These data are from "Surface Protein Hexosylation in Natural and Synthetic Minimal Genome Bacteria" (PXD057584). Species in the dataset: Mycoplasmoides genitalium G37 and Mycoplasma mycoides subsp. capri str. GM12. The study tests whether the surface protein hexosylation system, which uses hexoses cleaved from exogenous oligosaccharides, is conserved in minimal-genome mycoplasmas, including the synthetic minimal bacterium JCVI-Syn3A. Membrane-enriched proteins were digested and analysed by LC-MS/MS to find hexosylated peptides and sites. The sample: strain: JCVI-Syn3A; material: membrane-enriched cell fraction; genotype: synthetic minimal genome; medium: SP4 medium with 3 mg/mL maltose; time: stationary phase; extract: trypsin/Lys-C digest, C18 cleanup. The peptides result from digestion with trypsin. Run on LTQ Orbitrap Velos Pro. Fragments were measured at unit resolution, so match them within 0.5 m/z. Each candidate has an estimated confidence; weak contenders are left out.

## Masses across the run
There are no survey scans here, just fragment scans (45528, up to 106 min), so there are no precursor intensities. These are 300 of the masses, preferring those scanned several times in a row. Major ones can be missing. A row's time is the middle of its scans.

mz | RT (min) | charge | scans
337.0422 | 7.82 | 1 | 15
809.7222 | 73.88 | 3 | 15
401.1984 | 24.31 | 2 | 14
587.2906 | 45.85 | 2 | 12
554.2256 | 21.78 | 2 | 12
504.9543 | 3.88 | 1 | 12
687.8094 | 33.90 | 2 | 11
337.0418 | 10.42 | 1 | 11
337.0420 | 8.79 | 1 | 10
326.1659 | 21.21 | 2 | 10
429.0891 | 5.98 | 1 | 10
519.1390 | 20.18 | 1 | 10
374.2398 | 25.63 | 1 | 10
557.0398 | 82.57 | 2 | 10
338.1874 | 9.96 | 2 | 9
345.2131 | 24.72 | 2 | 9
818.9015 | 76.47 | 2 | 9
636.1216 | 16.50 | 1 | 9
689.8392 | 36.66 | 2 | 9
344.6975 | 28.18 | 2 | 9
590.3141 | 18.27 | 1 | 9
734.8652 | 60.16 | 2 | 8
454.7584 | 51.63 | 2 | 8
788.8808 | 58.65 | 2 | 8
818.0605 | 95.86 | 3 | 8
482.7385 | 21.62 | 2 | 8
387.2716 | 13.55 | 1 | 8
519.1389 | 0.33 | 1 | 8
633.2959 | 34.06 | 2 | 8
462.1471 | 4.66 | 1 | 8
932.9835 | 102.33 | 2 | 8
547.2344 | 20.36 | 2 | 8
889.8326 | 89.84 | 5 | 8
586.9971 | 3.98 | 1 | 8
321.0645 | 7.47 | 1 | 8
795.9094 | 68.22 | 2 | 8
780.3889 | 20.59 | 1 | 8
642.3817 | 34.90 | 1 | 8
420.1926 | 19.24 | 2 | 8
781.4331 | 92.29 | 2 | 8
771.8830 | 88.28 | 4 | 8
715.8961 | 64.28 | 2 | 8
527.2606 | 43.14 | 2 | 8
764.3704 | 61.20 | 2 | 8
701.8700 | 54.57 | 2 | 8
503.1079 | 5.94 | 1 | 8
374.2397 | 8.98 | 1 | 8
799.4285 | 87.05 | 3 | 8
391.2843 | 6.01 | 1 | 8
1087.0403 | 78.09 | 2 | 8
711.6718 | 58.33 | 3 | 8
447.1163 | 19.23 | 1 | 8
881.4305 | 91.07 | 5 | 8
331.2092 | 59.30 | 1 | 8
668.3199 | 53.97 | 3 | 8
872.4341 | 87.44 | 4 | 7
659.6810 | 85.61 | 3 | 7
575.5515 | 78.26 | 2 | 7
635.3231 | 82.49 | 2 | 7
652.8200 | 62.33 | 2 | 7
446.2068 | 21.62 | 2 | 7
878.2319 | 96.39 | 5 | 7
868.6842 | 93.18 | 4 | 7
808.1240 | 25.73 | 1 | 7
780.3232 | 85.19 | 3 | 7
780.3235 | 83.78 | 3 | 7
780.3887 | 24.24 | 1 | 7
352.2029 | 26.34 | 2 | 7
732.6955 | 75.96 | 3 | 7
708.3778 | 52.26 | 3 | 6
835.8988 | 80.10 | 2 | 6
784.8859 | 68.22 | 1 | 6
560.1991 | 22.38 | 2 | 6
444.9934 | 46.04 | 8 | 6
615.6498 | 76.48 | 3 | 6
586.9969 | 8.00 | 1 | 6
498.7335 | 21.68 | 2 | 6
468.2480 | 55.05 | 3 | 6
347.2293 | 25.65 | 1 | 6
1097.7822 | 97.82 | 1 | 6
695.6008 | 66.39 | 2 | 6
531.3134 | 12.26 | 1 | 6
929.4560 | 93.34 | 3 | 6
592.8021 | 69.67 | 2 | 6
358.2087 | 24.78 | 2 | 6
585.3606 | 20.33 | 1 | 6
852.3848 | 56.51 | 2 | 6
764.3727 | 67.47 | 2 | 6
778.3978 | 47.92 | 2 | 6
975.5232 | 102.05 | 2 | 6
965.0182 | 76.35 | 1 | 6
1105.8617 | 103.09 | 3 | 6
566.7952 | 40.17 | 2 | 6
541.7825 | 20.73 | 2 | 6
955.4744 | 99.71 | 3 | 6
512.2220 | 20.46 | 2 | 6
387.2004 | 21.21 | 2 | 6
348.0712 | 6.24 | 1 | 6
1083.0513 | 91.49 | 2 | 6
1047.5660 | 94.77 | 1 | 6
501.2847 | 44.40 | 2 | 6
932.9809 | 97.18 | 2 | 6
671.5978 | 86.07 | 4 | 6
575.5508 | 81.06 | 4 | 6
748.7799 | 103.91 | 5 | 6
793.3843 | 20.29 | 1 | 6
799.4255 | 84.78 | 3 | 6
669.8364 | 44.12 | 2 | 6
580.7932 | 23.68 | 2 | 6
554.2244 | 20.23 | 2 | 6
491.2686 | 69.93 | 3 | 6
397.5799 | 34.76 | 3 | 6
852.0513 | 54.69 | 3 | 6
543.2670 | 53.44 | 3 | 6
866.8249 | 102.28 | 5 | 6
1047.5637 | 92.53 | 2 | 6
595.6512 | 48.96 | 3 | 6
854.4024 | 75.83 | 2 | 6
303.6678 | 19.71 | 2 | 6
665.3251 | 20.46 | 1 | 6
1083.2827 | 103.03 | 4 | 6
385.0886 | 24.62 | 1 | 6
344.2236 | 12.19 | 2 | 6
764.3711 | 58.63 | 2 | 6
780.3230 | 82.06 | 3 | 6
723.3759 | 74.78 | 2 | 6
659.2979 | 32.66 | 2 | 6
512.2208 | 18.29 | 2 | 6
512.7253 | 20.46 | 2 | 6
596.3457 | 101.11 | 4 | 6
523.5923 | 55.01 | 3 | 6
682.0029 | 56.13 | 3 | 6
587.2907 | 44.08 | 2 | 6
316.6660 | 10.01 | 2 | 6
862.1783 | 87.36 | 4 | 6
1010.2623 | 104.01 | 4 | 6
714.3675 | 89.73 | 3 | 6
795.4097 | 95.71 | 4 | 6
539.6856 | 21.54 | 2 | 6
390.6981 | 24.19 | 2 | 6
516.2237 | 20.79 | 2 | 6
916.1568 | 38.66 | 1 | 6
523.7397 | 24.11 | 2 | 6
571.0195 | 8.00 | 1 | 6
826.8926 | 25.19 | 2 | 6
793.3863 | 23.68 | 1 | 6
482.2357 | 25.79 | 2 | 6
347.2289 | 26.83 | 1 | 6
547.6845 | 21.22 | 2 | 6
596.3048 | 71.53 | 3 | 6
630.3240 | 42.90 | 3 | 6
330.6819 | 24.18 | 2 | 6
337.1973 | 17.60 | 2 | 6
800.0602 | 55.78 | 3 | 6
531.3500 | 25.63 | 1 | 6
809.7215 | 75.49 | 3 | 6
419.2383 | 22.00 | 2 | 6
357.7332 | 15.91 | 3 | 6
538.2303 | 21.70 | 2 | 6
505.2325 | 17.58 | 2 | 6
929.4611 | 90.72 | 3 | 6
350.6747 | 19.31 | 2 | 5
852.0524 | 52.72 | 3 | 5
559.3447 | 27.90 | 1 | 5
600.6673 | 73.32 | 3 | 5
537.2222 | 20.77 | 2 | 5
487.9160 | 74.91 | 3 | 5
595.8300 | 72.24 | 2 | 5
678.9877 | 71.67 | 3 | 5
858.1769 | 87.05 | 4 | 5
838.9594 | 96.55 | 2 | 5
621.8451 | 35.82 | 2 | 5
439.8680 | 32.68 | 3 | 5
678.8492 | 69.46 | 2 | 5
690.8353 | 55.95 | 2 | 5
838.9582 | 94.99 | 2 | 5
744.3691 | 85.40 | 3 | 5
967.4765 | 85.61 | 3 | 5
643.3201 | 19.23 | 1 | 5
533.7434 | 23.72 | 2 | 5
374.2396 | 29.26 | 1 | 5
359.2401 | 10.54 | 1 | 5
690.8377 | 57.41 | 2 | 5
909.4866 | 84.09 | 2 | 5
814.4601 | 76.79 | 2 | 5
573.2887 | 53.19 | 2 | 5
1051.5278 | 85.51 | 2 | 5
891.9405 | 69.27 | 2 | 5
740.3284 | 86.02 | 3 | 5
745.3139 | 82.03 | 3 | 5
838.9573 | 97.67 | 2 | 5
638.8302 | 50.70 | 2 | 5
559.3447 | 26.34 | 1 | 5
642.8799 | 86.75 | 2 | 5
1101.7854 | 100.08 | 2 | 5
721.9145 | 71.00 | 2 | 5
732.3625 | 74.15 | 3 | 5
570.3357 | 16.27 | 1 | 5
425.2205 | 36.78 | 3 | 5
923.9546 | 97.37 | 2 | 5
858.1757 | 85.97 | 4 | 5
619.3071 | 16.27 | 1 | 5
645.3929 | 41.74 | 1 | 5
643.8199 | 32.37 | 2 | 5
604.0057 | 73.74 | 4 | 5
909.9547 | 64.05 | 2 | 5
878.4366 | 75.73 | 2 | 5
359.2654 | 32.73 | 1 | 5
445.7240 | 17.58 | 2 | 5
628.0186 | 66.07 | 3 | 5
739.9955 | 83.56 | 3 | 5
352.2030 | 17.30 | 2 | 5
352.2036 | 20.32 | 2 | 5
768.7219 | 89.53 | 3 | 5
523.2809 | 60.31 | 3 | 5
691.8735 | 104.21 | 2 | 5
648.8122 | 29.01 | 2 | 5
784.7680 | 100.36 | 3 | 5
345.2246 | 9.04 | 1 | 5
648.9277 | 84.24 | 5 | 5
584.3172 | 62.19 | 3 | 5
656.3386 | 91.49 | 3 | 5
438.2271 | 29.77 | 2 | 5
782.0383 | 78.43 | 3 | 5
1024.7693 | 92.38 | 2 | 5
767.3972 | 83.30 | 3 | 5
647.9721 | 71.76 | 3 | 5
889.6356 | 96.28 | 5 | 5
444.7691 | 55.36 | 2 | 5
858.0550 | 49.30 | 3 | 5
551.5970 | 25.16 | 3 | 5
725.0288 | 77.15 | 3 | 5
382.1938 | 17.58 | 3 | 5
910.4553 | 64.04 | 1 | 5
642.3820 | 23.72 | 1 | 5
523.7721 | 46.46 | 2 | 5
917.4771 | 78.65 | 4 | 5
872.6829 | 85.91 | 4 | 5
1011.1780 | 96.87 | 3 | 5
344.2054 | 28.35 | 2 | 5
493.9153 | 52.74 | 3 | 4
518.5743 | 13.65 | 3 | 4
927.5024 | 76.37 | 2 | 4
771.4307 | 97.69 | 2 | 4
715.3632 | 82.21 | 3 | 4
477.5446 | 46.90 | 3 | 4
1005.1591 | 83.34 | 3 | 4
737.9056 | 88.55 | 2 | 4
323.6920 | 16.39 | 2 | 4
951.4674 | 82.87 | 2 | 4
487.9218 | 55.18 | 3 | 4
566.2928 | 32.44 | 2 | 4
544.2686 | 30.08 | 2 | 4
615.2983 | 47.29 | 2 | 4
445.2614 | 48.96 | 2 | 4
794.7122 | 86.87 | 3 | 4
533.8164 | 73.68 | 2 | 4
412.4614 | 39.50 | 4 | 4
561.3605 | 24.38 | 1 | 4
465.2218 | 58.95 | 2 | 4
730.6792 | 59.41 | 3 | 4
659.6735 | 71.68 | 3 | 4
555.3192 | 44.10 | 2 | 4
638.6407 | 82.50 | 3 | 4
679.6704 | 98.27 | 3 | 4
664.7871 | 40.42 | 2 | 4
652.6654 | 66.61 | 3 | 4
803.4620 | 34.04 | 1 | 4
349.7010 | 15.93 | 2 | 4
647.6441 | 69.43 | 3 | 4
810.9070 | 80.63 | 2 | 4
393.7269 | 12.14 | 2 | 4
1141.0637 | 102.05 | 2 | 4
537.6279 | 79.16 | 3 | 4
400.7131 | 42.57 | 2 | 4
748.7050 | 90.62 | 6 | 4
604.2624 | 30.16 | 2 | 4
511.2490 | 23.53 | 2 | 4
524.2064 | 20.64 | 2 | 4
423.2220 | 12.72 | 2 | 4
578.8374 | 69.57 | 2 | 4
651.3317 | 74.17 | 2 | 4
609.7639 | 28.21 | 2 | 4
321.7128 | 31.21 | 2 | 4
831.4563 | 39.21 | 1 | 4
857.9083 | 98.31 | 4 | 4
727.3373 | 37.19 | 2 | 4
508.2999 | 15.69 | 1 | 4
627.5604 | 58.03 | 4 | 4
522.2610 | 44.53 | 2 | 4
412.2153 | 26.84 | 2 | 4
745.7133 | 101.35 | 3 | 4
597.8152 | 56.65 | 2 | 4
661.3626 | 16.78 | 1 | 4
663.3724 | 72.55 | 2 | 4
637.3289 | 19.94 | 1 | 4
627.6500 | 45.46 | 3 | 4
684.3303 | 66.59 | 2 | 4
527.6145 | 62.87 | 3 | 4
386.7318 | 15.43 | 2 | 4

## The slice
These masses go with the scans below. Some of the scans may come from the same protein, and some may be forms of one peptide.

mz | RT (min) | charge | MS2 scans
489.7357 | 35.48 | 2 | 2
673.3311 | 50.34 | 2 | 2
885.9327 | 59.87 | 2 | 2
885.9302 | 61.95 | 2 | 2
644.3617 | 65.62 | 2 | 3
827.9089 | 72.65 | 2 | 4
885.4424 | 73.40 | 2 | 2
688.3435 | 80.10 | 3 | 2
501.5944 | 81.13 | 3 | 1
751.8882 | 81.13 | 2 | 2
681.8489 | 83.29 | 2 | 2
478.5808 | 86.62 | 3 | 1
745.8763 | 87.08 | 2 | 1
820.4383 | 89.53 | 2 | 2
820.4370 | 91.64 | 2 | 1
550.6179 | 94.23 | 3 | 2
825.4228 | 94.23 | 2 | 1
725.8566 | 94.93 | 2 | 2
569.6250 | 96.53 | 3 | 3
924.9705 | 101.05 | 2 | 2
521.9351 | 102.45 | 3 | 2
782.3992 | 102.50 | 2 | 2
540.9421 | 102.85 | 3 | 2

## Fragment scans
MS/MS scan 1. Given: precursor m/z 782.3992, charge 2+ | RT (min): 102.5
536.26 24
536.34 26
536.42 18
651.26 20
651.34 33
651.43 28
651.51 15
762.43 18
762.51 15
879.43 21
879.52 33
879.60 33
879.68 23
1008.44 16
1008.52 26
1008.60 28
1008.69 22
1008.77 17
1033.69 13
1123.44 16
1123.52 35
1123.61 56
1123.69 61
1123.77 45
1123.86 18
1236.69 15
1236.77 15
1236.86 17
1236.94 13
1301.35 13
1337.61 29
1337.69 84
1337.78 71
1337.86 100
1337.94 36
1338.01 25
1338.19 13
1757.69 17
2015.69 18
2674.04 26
Peak identities:
  1337.86 y11
  1123.69 y9
  879.60 y7
  651.34 y5
  1008.60 y8
  536.34 y4
  762.43 y6-H2O
  1236.86 y10
Plausible peptides:
1) IITLDEVEDDVFR - 90%
Protein: Glucose-specific phosphotransferase enzyme IIA component (crr, A0AAE2EJD7, Mycoplasma mycoides)

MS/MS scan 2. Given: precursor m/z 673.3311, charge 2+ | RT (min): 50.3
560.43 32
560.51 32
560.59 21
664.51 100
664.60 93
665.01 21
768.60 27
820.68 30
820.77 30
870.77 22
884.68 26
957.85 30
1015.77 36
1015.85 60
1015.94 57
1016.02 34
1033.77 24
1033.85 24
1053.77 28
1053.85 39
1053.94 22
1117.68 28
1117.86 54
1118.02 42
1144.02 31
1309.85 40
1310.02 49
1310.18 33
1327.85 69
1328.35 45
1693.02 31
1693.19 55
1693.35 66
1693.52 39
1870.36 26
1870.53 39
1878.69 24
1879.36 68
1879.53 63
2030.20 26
Peak identities:
  664.51 precursor-H2O²⁺
  1117.86 y9
  560.51 y5
  957.85 y8
  820.77 y7
  1053.77 b9-H2O
  768.60 b6-H2O
Plausible peptides:
1) EVC[+57.0215]HFLGVEQK - 60%
2) something unlisted - 40%
Protein: ribose-phosphate diphosphokinase (prs, A0AAE2EI75, Mycoplasma mycoides), if the peptide is right

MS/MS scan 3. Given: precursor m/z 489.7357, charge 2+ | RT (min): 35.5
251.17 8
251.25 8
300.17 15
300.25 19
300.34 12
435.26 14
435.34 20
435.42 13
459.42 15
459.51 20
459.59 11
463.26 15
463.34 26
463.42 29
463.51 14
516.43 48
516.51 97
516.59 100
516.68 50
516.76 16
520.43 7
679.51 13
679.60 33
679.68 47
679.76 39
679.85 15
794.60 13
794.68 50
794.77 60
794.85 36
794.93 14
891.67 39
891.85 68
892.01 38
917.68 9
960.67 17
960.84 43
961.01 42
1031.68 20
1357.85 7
Peak identities:
  516.59 y5
  891.85 y8
  794.77 y7
  679.68 y6
  463.42 b4
  459.51 y4
  300.25 b3
  435.42 a4
  520.43 b5
Plausible peptides:
1) SPDYGGLNR - 85%
2) something unlisted - 15%
Protein: ribose-phosphate diphosphokinase (prs, A0AAE2EI75, Mycoplasma mycoides)

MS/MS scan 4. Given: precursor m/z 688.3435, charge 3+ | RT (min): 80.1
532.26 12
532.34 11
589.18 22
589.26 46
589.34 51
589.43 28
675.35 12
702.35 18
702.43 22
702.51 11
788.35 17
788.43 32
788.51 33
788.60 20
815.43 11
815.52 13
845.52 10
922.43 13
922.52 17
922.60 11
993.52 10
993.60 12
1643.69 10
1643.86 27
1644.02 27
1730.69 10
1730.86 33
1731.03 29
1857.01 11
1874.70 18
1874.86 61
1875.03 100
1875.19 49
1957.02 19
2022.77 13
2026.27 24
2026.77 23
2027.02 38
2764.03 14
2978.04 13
Peak identities: no assignments
Plausible peptides: no peptide assigned

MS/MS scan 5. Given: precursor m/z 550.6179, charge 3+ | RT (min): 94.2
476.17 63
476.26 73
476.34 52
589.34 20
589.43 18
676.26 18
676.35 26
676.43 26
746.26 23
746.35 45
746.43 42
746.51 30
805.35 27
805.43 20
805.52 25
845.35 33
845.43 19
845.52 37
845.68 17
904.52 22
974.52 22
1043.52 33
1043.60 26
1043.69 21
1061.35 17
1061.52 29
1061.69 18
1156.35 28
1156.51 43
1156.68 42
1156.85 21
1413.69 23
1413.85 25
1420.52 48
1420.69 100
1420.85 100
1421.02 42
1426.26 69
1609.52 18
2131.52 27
Peak identities:
  476.26 y4
  746.35 b7
  845.52 b8
  1043.52 b10-H2O
  1061.52 b10
  805.35 y7
  676.35 y6
  1413.69 y13-H2O
  904.52 y8
  974.52 b9
  589.34 y5
Plausible peptides:
1) FADGEILVESIDSVR - 90%
Protein: ribose-phosphate diphosphokinase (prs, A0AAE2EI75, Mycoplasma mycoides)

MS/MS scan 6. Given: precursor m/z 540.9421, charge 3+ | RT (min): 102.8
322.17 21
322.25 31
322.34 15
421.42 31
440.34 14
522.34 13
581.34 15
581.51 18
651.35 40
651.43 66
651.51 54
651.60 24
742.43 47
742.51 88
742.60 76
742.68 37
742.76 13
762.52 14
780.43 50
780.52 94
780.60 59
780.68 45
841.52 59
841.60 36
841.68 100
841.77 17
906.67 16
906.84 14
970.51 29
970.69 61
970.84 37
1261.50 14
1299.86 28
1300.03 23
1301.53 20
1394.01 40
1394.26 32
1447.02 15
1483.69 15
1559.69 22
Peak identities:
  841.68 b7
  780.52 y6
  742.51 b6
  651.43 y5
  970.69 b8
  421.42 y3
  322.25 y2
  1299.86 b11
  1447.02 b12
  440.34 y7²⁺
  762.52 y6-H2O
Plausible peptides:
1) [+57.0215]-IITLDEVEDDVFR - 65%
2) something unlisted - 35%
Protein: Glucose-specific phosphotransferase enzyme IIA component (crr, A0AAE2EJD7, Mycoplasma mycoides), if the peptide is right

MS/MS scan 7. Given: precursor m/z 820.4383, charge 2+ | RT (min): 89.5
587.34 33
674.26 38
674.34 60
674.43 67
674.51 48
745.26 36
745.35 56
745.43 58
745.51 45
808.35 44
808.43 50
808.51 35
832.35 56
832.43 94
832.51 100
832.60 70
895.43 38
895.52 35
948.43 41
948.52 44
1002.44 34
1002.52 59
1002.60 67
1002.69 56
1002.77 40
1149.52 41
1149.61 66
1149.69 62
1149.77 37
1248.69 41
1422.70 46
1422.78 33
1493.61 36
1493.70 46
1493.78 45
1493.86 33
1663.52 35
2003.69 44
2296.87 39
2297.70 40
Peak identities:
  832.51 y8
  674.43 y6
  1002.60 y10
  1149.61 y11
  745.43 y7
  808.43 b7
  1493.70 b14
  1422.70 b13
  948.52 b9-H2O
  1248.69 y12
  895.43 b8
  587.34 y5
Plausible peptides:
1) DIYVFGLSASQQLAK - 99%
Protein: ribose-phosphate diphosphokinase (prs, A0AAE2EI75, Mycoplasma mycoides)

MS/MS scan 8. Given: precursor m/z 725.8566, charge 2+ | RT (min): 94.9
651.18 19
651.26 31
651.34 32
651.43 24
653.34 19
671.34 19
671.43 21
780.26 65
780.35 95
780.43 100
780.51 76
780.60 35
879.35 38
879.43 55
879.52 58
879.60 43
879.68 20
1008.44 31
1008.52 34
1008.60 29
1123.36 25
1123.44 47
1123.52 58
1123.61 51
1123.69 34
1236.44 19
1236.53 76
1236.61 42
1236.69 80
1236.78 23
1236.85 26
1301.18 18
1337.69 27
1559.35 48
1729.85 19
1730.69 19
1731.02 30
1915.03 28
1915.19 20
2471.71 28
Compared with scan 1, the neutral mass is about 113.09 Da lighter. The peaks in common include that scan's y5, y7, y8, y9, y10 and y11.
Peak identities:
  780.43 y6
  1236.69 y10
  879.52 y7
  1123.52 y9
  1008.52 y8
  651.34 y5
  1337.69 y11
  671.43 b6
  653.34 b6-H2O
Plausible peptides:
1) ITLDEVEDDVFR - 99%
Protein: Glucose-specific phosphotransferase enzyme IIA component (crr, A0AAE2EJD7, Mycoplasma mycoides)

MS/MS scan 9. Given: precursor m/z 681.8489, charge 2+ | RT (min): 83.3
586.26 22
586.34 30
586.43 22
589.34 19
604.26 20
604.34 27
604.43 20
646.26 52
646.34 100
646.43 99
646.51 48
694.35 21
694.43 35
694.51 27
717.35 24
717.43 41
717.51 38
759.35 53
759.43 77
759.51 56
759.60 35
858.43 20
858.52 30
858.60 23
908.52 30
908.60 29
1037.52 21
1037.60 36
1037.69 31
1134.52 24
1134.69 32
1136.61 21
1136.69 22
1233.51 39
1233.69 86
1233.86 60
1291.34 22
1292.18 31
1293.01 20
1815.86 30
Peak identities:
  646.34 y6
  1233.69 y11
  759.43 y7
  717.43 b6
  1134.69 y10
  858.52 y8
  586.34 b5-H2O
  604.34 b5
  589.34 y5
Plausible peptides:
1) EVEFVLGDIEGR - 99%
Protein: ribose-phosphate diphosphokinase (prs, A0AAE2EI75, Mycoplasma mycoides)

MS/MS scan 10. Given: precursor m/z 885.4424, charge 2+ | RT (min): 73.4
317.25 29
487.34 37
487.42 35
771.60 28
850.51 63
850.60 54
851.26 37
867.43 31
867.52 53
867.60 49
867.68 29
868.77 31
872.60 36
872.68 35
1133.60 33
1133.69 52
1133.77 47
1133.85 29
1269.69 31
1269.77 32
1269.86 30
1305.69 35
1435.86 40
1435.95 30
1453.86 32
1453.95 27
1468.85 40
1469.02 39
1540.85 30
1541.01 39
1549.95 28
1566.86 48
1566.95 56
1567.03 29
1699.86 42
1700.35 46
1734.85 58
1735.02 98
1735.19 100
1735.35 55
Peak identities:
  1566.95 b15
  1133.69 y11
  1468.85 y14
  487.34 y5
  872.60 y9
  1305.69 y13
  1453.86 b14
  1435.95 b14-H2O
  317.25 y3
  771.60 y8
  1549.95 b15-NH3
Plausible peptides:
1) VDSYTANM[+15.9949]TNGIAVIGK - 99%
Protein: ribose-phosphate diphosphokinase (prs, A0AAE2EI75, Mycoplasma mycoides)

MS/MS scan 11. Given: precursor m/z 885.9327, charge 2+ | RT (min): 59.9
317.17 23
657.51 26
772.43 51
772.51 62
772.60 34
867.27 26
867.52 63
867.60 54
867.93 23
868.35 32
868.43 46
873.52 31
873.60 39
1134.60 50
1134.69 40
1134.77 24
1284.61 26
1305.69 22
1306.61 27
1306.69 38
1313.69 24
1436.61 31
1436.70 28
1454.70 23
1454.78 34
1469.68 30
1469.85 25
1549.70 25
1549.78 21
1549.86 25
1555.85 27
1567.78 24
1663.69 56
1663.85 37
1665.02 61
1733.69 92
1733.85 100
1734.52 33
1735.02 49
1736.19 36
Peak identities:
  772.51 y8
  1134.60 y11
  873.60 y9
  1306.69 y13
  1454.78 b14
  1436.61 b14-H2O
  1469.68 y14
  657.51 y7
  1284.61 b12
  1549.86 b15-H2O
  1567.78 b15
  317.17 y3
Plausible peptides:
1) VDSYTANM[+15.9949]TN[+0.9840]GIAVIGK - 98%
Protein: ribose-phosphate diphosphokinase (prs, A0AAE2EI75, Mycoplasma mycoides)

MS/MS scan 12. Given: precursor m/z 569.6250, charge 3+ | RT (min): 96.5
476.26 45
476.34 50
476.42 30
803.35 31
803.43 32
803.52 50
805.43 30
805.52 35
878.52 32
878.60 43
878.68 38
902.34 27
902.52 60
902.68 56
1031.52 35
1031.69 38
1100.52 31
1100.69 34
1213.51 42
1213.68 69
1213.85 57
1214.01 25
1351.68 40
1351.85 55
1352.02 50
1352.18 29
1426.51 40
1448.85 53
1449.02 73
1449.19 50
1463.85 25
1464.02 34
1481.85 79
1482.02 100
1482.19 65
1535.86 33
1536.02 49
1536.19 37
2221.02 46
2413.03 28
Peak identities:
  902.52 b8
  476.34 y4
  803.52 b7
  1031.69 b9
  805.52 y7
Plausible peptides:
1) [+57.0215]-FADGEILVESIDSVR - 35%
2) something unlisted - 65%
Protein: ribose-phosphate diphosphokinase (prs, A0AAE2EI75, Mycoplasma mycoides), if the peptide is right

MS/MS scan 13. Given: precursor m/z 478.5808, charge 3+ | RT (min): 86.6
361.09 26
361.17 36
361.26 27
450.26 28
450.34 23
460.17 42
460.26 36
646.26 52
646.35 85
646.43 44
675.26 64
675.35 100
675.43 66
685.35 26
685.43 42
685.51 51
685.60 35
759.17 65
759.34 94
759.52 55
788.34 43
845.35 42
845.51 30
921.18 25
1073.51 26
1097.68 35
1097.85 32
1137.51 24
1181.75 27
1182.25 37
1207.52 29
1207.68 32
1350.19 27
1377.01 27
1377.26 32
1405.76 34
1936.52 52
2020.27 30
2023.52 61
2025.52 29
Relative to scan 9, the neutral mass is about 71.04 Da heavier. Shared peaks include scan 9's y6 and y7. Shifted by that mass: that scan's b5 to 675.35 (b6 here), b6 to 788.34 (b7 here).
Peak identities:
  675.35 b6
  759.34 y7
  646.35 y6
  788.34 b7
  845.35 b8
  361.17 y3
  1073.51 b10
Plausible peptides:
1) AEVEFVLGDIEGR - 90%
Protein: ribose-phosphate diphosphokinase (prs, A0AAE2EI75, Mycoplasma mycoides)

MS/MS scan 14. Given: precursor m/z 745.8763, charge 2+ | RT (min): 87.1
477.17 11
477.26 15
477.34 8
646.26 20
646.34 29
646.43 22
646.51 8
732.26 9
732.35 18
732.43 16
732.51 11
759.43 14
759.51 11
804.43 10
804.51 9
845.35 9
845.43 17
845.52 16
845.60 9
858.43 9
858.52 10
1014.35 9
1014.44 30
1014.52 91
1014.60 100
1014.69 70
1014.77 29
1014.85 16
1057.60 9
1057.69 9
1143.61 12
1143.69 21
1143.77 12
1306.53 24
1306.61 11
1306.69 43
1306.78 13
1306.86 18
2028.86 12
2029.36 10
Peak identities:
  646.34 y6
  732.35 b6
  845.43 b7
  759.43 y7
  858.52 y8
Plausible peptides:
1) [+57.0215]-AEVEFVLGDIEGR - 25%
2) AEVE[+57.0215]FVLGDIEGR - 10%
3) something unlisted - 65%
Localization is not certain.
Protein: ribose-phosphate diphosphokinase (prs, A0AAE2EI75, Mycoplasma mycoides), if the peptide is right

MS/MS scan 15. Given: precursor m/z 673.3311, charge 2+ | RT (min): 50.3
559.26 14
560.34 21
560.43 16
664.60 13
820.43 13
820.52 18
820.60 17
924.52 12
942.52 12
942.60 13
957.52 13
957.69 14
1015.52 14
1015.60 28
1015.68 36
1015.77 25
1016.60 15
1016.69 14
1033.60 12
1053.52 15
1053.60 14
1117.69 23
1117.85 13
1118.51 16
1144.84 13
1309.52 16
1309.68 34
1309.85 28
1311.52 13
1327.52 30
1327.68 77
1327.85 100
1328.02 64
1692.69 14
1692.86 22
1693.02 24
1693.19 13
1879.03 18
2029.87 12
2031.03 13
Peak identities:
  1117.69 y9
  560.34 y5
  820.52 y7
  1053.52 b9-H2O
  559.26 y9²⁺
  957.69 y8
  942.60 b8
  664.60 precursor-H2O²⁺
  924.52 b8-H2O
Plausible peptides:
1) EVC[+57.0215]HFLGVEQK - 80%
2) something unlisted - 20%
Protein: ribose-phosphate diphosphokinase (prs, A0AAE2EI75, Mycoplasma mycoides), if the peptide is right

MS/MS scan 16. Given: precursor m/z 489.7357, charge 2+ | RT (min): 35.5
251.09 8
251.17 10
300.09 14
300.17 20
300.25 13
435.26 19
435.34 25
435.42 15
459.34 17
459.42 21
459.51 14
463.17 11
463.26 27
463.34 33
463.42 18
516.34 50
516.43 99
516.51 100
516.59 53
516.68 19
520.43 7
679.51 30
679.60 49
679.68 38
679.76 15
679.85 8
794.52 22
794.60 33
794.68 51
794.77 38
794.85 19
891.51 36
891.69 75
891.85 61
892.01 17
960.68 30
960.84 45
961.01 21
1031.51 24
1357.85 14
The same precursor as scan 3 and at about the same time. Shared peaks include that scan's b3, b4, b5, y4, y5, y6, y7 and y8.
Peak identities:
  516.51 y5
  891.69 y8
  794.68 y7
  679.60 y6
  463.34 b4
  435.34 a4
  459.42 y4
  300.17 b3
  520.43 b5
Plausible peptides:
1) SPDYGGLNR - 90%
Protein: ribose-phosphate diphosphokinase (prs, A0AAE2EI75, Mycoplasma mycoides)

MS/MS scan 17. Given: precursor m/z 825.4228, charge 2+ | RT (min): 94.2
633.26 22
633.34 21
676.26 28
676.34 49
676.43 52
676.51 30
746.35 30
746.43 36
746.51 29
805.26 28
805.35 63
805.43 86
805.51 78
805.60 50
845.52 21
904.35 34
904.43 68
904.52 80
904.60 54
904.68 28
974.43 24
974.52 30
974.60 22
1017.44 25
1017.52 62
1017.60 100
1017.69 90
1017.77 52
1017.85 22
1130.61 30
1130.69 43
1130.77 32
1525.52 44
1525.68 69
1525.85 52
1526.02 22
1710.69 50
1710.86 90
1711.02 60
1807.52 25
The same neutral mass as scan 5, in a different charge state and at about the same time. Recurring here: that scan's b7, b8, b9, y6, y7 and y8.
Peak identities:
  1017.60 y9
  805.43 y7
  904.52 y8
  676.43 y6
  1130.69 y10
  746.43 b7
  974.52 b9
  633.26 b6
  845.52 b8
Plausible peptides:
1) FADGEILVESIDSVR - 90%
Protein: ribose-phosphate diphosphokinase (prs, A0AAE2EI75, Mycoplasma mycoides)

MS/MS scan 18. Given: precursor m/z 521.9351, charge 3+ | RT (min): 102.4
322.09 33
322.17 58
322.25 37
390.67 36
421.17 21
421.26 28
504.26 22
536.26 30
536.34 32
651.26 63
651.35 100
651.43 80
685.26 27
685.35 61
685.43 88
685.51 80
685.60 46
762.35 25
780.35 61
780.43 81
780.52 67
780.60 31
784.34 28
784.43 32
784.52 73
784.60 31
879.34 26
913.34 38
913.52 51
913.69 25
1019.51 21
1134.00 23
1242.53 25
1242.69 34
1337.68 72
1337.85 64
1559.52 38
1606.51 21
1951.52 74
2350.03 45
Same neutral mass as scan 1, at another charge and at about the same time. Shared peaks include that scan's y4, y5, y7 and y11.
Peak identities:
  651.35 y5
  685.43 b6
  780.43 y6
  784.52 b7
  1337.68 y11
  322.17 y2
  913.52 b8
  390.67 y6²⁺
  1242.69 b11
  536.34 y4
  421.26 y3
  879.34 y7
  762.35 y6-H2O
Plausible peptides:
1) IITLDEVEDDVFR - 99%
Protein: Glucose-specific phosphotransferase enzyme IIA component (crr, A0AAE2EJD7, Mycoplasma mycoides)

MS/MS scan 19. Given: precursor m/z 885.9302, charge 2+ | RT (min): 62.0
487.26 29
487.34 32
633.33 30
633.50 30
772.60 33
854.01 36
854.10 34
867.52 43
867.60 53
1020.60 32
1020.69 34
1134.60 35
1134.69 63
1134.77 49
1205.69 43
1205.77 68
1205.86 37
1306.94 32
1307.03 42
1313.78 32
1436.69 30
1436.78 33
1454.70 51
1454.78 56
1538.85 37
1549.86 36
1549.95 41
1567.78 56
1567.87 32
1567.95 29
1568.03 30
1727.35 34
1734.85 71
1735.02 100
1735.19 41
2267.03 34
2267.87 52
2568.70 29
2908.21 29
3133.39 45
Same precursor as scan 11, but 2 min later. Shared peaks include scan 11's b14, b15, y8, y11 and y13.
Peak identities:
  1205.77 y12
  1134.69 y11
  1567.78 b15
  1454.78 b14
  1307.03 y13
  1549.95 b15-H2O
  1020.69 y10
  1436.78 b14-H2O
  772.60 y8
  487.34 y5
Plausible peptides:
1) VDSYTANM[+15.9949]TN[+0.9840]GIAVIGK - 95%
Protein: ribose-phosphate diphosphokinase (prs, A0AAE2EI75, Mycoplasma mycoides)

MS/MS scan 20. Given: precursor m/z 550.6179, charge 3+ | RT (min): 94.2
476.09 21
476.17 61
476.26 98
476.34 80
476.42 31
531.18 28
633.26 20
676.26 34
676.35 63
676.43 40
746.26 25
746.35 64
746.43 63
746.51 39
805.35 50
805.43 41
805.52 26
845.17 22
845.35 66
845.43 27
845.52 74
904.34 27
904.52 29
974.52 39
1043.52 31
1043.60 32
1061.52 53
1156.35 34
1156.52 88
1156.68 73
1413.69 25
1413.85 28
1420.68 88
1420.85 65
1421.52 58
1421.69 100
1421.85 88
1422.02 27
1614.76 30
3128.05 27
Same precursor as scan 5 and at about the same time. The peaks in common include scan 5's b7, b8, b9, b10, y4, y6, y7 and y8.
Peak identities:
  476.26 y4
  845.52 b8
  746.35 b7
  676.35 y6
  1061.52 b10
  805.35 y7
  974.52 b9
  1043.52 b10-H2O
  904.52 y8
  1413.85 y13-H2O
  531.18 b10²⁺
  633.26 b6
Plausible peptides:
1) FADGEILVESIDSVR - 90%
Protein: ribose-phosphate diphosphokinase (prs, A0AAE2EI75, Mycoplasma mycoides)

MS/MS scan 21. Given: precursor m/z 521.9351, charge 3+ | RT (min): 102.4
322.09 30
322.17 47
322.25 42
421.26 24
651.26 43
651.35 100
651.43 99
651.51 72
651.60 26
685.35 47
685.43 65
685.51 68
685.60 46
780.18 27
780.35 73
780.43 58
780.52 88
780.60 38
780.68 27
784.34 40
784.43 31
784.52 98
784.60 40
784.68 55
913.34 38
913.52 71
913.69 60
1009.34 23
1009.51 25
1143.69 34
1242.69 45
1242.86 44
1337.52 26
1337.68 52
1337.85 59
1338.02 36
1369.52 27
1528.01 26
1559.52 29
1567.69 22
Same precursor as scan 18 and at about the same time. Recurring here: that scan's b7, b8, b11, y2, y3, y5, y6 and y11.
Peak identities:
  651.35 y5
  784.52 b7
  780.52 y6
  913.52 b8
  685.51 b6
  1337.85 y11
  322.17 y2
  1242.69 b11
  1143.69 b10
  421.26 y3
Plausible peptides:
1) IITLDEVEDDVFR - 99%
Protein: Glucose-specific phosphotransferase enzyme IIA component (crr, A0AAE2EJD7, Mycoplasma mycoides)

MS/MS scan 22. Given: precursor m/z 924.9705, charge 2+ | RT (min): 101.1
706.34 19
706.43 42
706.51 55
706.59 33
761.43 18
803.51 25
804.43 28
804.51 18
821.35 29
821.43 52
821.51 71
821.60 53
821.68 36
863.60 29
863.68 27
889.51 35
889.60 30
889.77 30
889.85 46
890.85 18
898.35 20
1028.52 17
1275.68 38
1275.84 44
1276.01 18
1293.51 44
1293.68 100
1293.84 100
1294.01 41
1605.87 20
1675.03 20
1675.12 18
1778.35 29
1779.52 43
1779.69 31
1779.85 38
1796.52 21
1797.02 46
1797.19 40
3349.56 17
Peak identities:
  1293.68 y10
  821.51 y6
  706.51 y5
  804.43 y6-NH3
  803.51 y6-H2O
  1675.03 b14
  1605.87 y13-NH3
  761.43 y12²⁺
  1028.52 b9
Plausible peptides:
1) IITLDEVEDDVFRER - 90%
Protein: Glucose-specific phosphotransferase enzyme IIA component (crr, A0AAE2EJD7, Mycoplasma mycoides)

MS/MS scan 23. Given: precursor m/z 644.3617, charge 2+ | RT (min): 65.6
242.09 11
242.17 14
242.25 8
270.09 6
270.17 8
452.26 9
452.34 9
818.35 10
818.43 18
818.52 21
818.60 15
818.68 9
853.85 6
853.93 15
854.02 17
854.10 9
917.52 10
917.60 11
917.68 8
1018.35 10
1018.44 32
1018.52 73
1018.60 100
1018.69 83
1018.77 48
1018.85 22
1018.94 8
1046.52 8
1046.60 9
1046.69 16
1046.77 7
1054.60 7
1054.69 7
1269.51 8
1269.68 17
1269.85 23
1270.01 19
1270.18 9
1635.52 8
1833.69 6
Peak identities:
  1018.60 y9
  818.52 y7
  242.17 a2
  917.60 y8
  452.34 b4-H2O
  270.17 b2
  1054.60 b9
Plausible peptides:
1) [+57.0215]-LVTVDLQEVSK - 30%
2) something unlisted - 70%
Protein: Glucose-specific phosphotransferase enzyme IIA component (crr, A0AAE2EJD7, Mycoplasma mycoides), if the peptide is right

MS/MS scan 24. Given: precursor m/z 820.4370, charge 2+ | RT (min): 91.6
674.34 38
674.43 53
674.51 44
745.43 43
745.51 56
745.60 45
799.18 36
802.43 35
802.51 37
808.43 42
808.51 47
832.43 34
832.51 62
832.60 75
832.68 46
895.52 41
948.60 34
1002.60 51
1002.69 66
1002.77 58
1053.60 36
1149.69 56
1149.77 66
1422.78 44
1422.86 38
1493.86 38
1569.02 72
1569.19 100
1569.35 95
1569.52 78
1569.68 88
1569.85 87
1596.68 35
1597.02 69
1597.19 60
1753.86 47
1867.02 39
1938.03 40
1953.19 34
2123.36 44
Same precursor as scan 7, but 2 min later. The peaks in common include scan 7's b8, b13, b14, y6, y7, y8, y10 and y11.
Peak identities:
  832.60 y8
  1002.69 y10
  1149.77 y11
  745.51 y7
  674.43 y6
  808.51 b7
  1422.78 b13
  895.52 b8
  1493.86 b14
  1053.60 b10
  948.60 b9-H2O
Plausible peptides:
1) DIYVFGLSASQQLAK - 99%
Protein: ribose-phosphate diphosphokinase (prs, A0AAE2EI75, Mycoplasma mycoides)

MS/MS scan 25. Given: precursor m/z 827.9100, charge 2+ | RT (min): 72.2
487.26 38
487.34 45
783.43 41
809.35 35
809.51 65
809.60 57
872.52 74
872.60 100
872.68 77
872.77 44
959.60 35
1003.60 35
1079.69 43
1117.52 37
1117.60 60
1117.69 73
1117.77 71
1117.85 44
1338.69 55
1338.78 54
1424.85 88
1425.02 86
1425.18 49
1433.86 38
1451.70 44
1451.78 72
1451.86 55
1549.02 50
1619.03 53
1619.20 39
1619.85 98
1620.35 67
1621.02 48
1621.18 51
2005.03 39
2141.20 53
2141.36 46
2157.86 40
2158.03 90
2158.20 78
Compared with scan 10, this peptide measures about 115.06 Da lighter. Shared peaks include that scan's y5 and y9. Shifted by that mass: scan 10's b14 to 1338.69 (b13 here), b15 to 1451.78 (b14 here).
Peak identities:
  872.60 y9
  1117.69 y11
  1451.78 b14
  1338.69 b13
  487.34 y5
  783.43 b7
  1003.60 y10
Plausible peptides:
1) DSYTANMTNGIAVIGK - 90%
Protein: ribose-phosphate diphosphokinase (prs, A0AAE2EI75, Mycoplasma mycoides)

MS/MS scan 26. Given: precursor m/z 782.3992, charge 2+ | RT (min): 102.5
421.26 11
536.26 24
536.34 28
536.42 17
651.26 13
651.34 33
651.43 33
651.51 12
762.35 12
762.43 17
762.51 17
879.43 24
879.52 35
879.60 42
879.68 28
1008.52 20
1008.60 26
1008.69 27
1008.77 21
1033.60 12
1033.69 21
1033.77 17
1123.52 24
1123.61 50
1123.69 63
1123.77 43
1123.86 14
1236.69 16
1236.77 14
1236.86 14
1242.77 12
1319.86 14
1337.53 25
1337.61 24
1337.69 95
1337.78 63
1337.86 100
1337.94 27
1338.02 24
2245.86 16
The same precursor as scan 1 and at about the same time. Shared peaks include scan 1's y4, y5, y7, y8, y9, y10 and y11.
Peak identities:
  1337.86 y11
  1123.69 y9
  879.60 y7
  651.43 y5
  536.34 y4
  1008.69 y8
  762.43 y6-H2O
  1236.69 y10
  1319.86 y11-H2O
  1242.77 b11
  421.26 y3
Plausible peptides:
1) IITLDEVEDDVFR - 90%
Protein: Glucose-specific phosphotransferase enzyme IIA component (crr, A0AAE2EJD7, Mycoplasma mycoides)

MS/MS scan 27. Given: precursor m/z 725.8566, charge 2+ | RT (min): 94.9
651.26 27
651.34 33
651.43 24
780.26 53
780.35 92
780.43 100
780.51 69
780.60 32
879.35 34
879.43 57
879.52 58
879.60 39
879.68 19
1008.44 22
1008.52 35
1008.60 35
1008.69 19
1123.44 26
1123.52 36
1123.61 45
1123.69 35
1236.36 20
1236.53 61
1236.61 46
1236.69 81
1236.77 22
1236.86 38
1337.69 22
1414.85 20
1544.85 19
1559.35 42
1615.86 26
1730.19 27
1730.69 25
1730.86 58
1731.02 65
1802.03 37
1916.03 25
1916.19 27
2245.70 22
Same precursor as scan 8 and at about the same time. Shared peaks include scan 8's y5, y6, y7, y8, y9, y10 and y11.
Peak identities:
  780.43 y6
  1236.69 y10
  879.52 y7
  1123.61 y9
  1008.52 y8
  651.34 y5
  1337.69 y11
Plausible peptides:
1) ITLDEVEDDVFR - 90%
Protein: Glucose-specific phosphotransferase enzyme IIA component (crr, A0AAE2EJD7, Mycoplasma mycoides)

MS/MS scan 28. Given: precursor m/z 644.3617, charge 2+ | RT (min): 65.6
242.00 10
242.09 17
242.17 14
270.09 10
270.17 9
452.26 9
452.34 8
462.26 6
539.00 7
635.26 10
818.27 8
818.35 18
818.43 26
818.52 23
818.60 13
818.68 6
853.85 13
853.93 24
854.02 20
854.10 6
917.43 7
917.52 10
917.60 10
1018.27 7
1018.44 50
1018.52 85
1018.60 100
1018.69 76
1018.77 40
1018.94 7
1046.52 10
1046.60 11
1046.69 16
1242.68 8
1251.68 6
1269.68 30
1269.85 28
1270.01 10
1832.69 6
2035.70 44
Peak identities:
  1018.60 y9
  818.43 y7
  242.09 a2
  917.52 y8
  635.26 precursor-H2O²⁺
  270.09 b2
  452.26 b4-H2O
  462.26 y4
Plausible peptides:
1) [+57.0215]-LVTVDLQEVSK - 25%
2) something unlisted - 75%
Protein: Glucose-specific phosphotransferase enzyme IIA component (crr, A0AAE2EJD7, Mycoplasma mycoides), if the peptide is right

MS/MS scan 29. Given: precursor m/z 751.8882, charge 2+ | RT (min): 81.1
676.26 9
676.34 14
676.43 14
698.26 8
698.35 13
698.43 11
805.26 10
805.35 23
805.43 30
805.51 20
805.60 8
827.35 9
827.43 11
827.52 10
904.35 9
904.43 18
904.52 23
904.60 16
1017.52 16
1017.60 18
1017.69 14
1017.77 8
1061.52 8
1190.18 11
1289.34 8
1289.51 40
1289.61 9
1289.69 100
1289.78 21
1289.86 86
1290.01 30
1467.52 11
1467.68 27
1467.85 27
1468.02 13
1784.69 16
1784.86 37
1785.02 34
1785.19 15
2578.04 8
Compared with scan 17, this peptide measures about 147.07 Da lighter. The peaks in common include scan 17's y6, y7, y8 and y9. Shifted by that mass: that scan's b8 to 698.35 (b7 here), b9 to 827.43 (b8 here).
Peak identities:
  805.43 y7
  904.52 y8
  1017.60 y9
  676.34 y6
  698.35 b7
  827.43 b8
Plausible peptides:
1) ADGEILVESIDSVR - 90%
Protein: ribose-phosphate diphosphokinase (prs, A0AAE2EI75, Mycoplasma mycoides)

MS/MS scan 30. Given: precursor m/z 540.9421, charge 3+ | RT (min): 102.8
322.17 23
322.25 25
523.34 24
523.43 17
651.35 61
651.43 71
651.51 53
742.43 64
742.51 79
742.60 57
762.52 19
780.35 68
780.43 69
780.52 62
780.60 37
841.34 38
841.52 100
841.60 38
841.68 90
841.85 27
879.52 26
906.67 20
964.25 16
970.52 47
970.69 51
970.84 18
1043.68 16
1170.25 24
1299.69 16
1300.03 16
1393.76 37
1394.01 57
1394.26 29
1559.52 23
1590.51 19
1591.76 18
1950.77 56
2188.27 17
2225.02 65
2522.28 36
Peak identities:
  841.52 b7
  742.51 b6
  651.43 y5
  780.43 y6
  970.69 b8
  879.52 y7
  322.25 y2
  762.52 y6-H2O
  1300.03 b11
Plausible peptides:
1) [+57.0215]-IITLDEVEDDVFR - 35%
2) something unlisted - 65%
Protein: Glucose-specific phosphotransferase enzyme IIA component (crr, A0AAE2EJD7, Mycoplasma mycoides), if the peptide is right

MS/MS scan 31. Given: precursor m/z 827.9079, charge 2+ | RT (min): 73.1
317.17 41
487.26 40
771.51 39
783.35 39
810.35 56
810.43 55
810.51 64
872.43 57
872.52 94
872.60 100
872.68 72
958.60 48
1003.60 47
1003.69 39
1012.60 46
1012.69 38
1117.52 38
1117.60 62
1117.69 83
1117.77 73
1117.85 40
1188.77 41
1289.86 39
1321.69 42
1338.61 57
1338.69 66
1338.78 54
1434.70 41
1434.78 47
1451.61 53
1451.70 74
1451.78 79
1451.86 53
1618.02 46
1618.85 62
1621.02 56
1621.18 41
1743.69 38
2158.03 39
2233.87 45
Same precursor as scan 25. Recurring here: that scan's b7, b13, b14, y5, y9, y10 and y11.
Peak identities:
  872.60 y9
  1117.69 y11
  1451.78 b14
  1338.69 b13
  1003.60 y10
  317.17 y3
  1188.77 y12
  487.26 y5
  783.35 b7
  771.51 y8
  1289.86 y13
Plausible peptides:
1) DSYTANMTNGIAVIGK - 99%
Protein: ribose-phosphate diphosphokinase (prs, A0AAE2EI75, Mycoplasma mycoides)

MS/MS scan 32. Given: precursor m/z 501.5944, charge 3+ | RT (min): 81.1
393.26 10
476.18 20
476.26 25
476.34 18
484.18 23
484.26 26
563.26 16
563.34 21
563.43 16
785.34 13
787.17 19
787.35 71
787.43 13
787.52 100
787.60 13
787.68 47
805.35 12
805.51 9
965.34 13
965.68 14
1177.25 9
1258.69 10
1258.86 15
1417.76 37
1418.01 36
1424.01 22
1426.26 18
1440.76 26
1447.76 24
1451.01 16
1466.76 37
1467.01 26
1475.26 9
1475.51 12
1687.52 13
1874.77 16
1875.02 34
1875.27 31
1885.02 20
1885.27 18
Peak identities:
  476.26 y4
  563.26 b11-H2O²⁺ or b11-NH3²⁺
  787.43 y7-H2O
  805.35 y7
Plausible peptides:
1) ADGEILVESIDSVR - 50%
2) something unlisted - 50%
Protein: ribose-phosphate diphosphokinase (prs, A0AAE2EI75, Mycoplasma mycoides), if the peptide is right

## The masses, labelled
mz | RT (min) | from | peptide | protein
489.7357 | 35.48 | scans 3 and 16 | SPDYGGLNR | prs
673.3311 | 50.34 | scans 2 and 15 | EVC[+57.0215]HFLGVEQK (uncertain) | prs, if the peptide is right
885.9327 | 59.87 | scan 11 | VDSYTANM[+15.9949]TN[+0.9840]GIAVIGK | prs
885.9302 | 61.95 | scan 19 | VDSYTANM[+15.9949]TN[+0.9840]GIAVIGK | prs
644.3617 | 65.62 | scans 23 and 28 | [+57.0215]-LVTVDLQEVSK (only a guess) | crr, if the peptide is right
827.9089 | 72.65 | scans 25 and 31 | DSYTANMTNGIAVIGK | prs
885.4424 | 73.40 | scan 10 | VDSYTANM[+15.9949]TNGIAVIGK | prs
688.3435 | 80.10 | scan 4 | not assigned | -
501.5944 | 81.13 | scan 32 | ADGEILVESIDSVR (only a guess) | prs, if the peptide is right
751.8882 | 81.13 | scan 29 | ADGEILVESIDSVR | prs
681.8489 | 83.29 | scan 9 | EVEFVLGDIEGR | prs
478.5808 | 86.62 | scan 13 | AEVEFVLGDIEGR | prs
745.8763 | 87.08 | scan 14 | [+57.0215]-AEVEFVLGDIEGR (only a guess) | prs, if the peptide is right
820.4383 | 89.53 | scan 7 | DIYVFGLSASQQLAK | prs
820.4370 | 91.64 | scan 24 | DIYVFGLSASQQLAK | prs
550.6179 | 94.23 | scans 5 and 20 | FADGEILVESIDSVR | prs
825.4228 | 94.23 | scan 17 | FADGEILVESIDSVR | prs
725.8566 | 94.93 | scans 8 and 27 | ITLDEVEDDVFR | crr
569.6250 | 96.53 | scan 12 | [+57.0215]-FADGEILVESIDSVR (only a guess) | prs, if the peptide is right
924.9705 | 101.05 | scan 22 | IITLDEVEDDVFRER | crr
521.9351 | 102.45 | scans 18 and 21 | IITLDEVEDDVFR | crr
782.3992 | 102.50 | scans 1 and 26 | IITLDEVEDDVFR | crr
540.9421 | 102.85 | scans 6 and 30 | [+57.0215]-IITLDEVEDDVFR (uncertain) | crr, if the peptide is right

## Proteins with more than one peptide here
- Scans 1, 8, 18, 21, 22, 26 and 27: 3 peptides of Glucose-specific phosphotransferase enzyme IIA component (crr, A0AAE2EJD7, Mycoplasma mycoides). These scans cover residues 18-32 of its 154 residues. Scans 6, 23, 28 and 30 may belong here too.
- Scans 3, 5, 7, 9, 10, 11, 13, 16, 17, 19, 20, 24, 25, 29 and 31: 8 peptides of ribose-phosphate diphosphokinase (prs, A0AAE2EI75, Mycoplasma mycoides). These scans cover residues 5-19, 37-51, 175-183, 187-203 and 211-223 of its 344 residues. Scans 2, 12, 14, 15 and 32 may belong here too.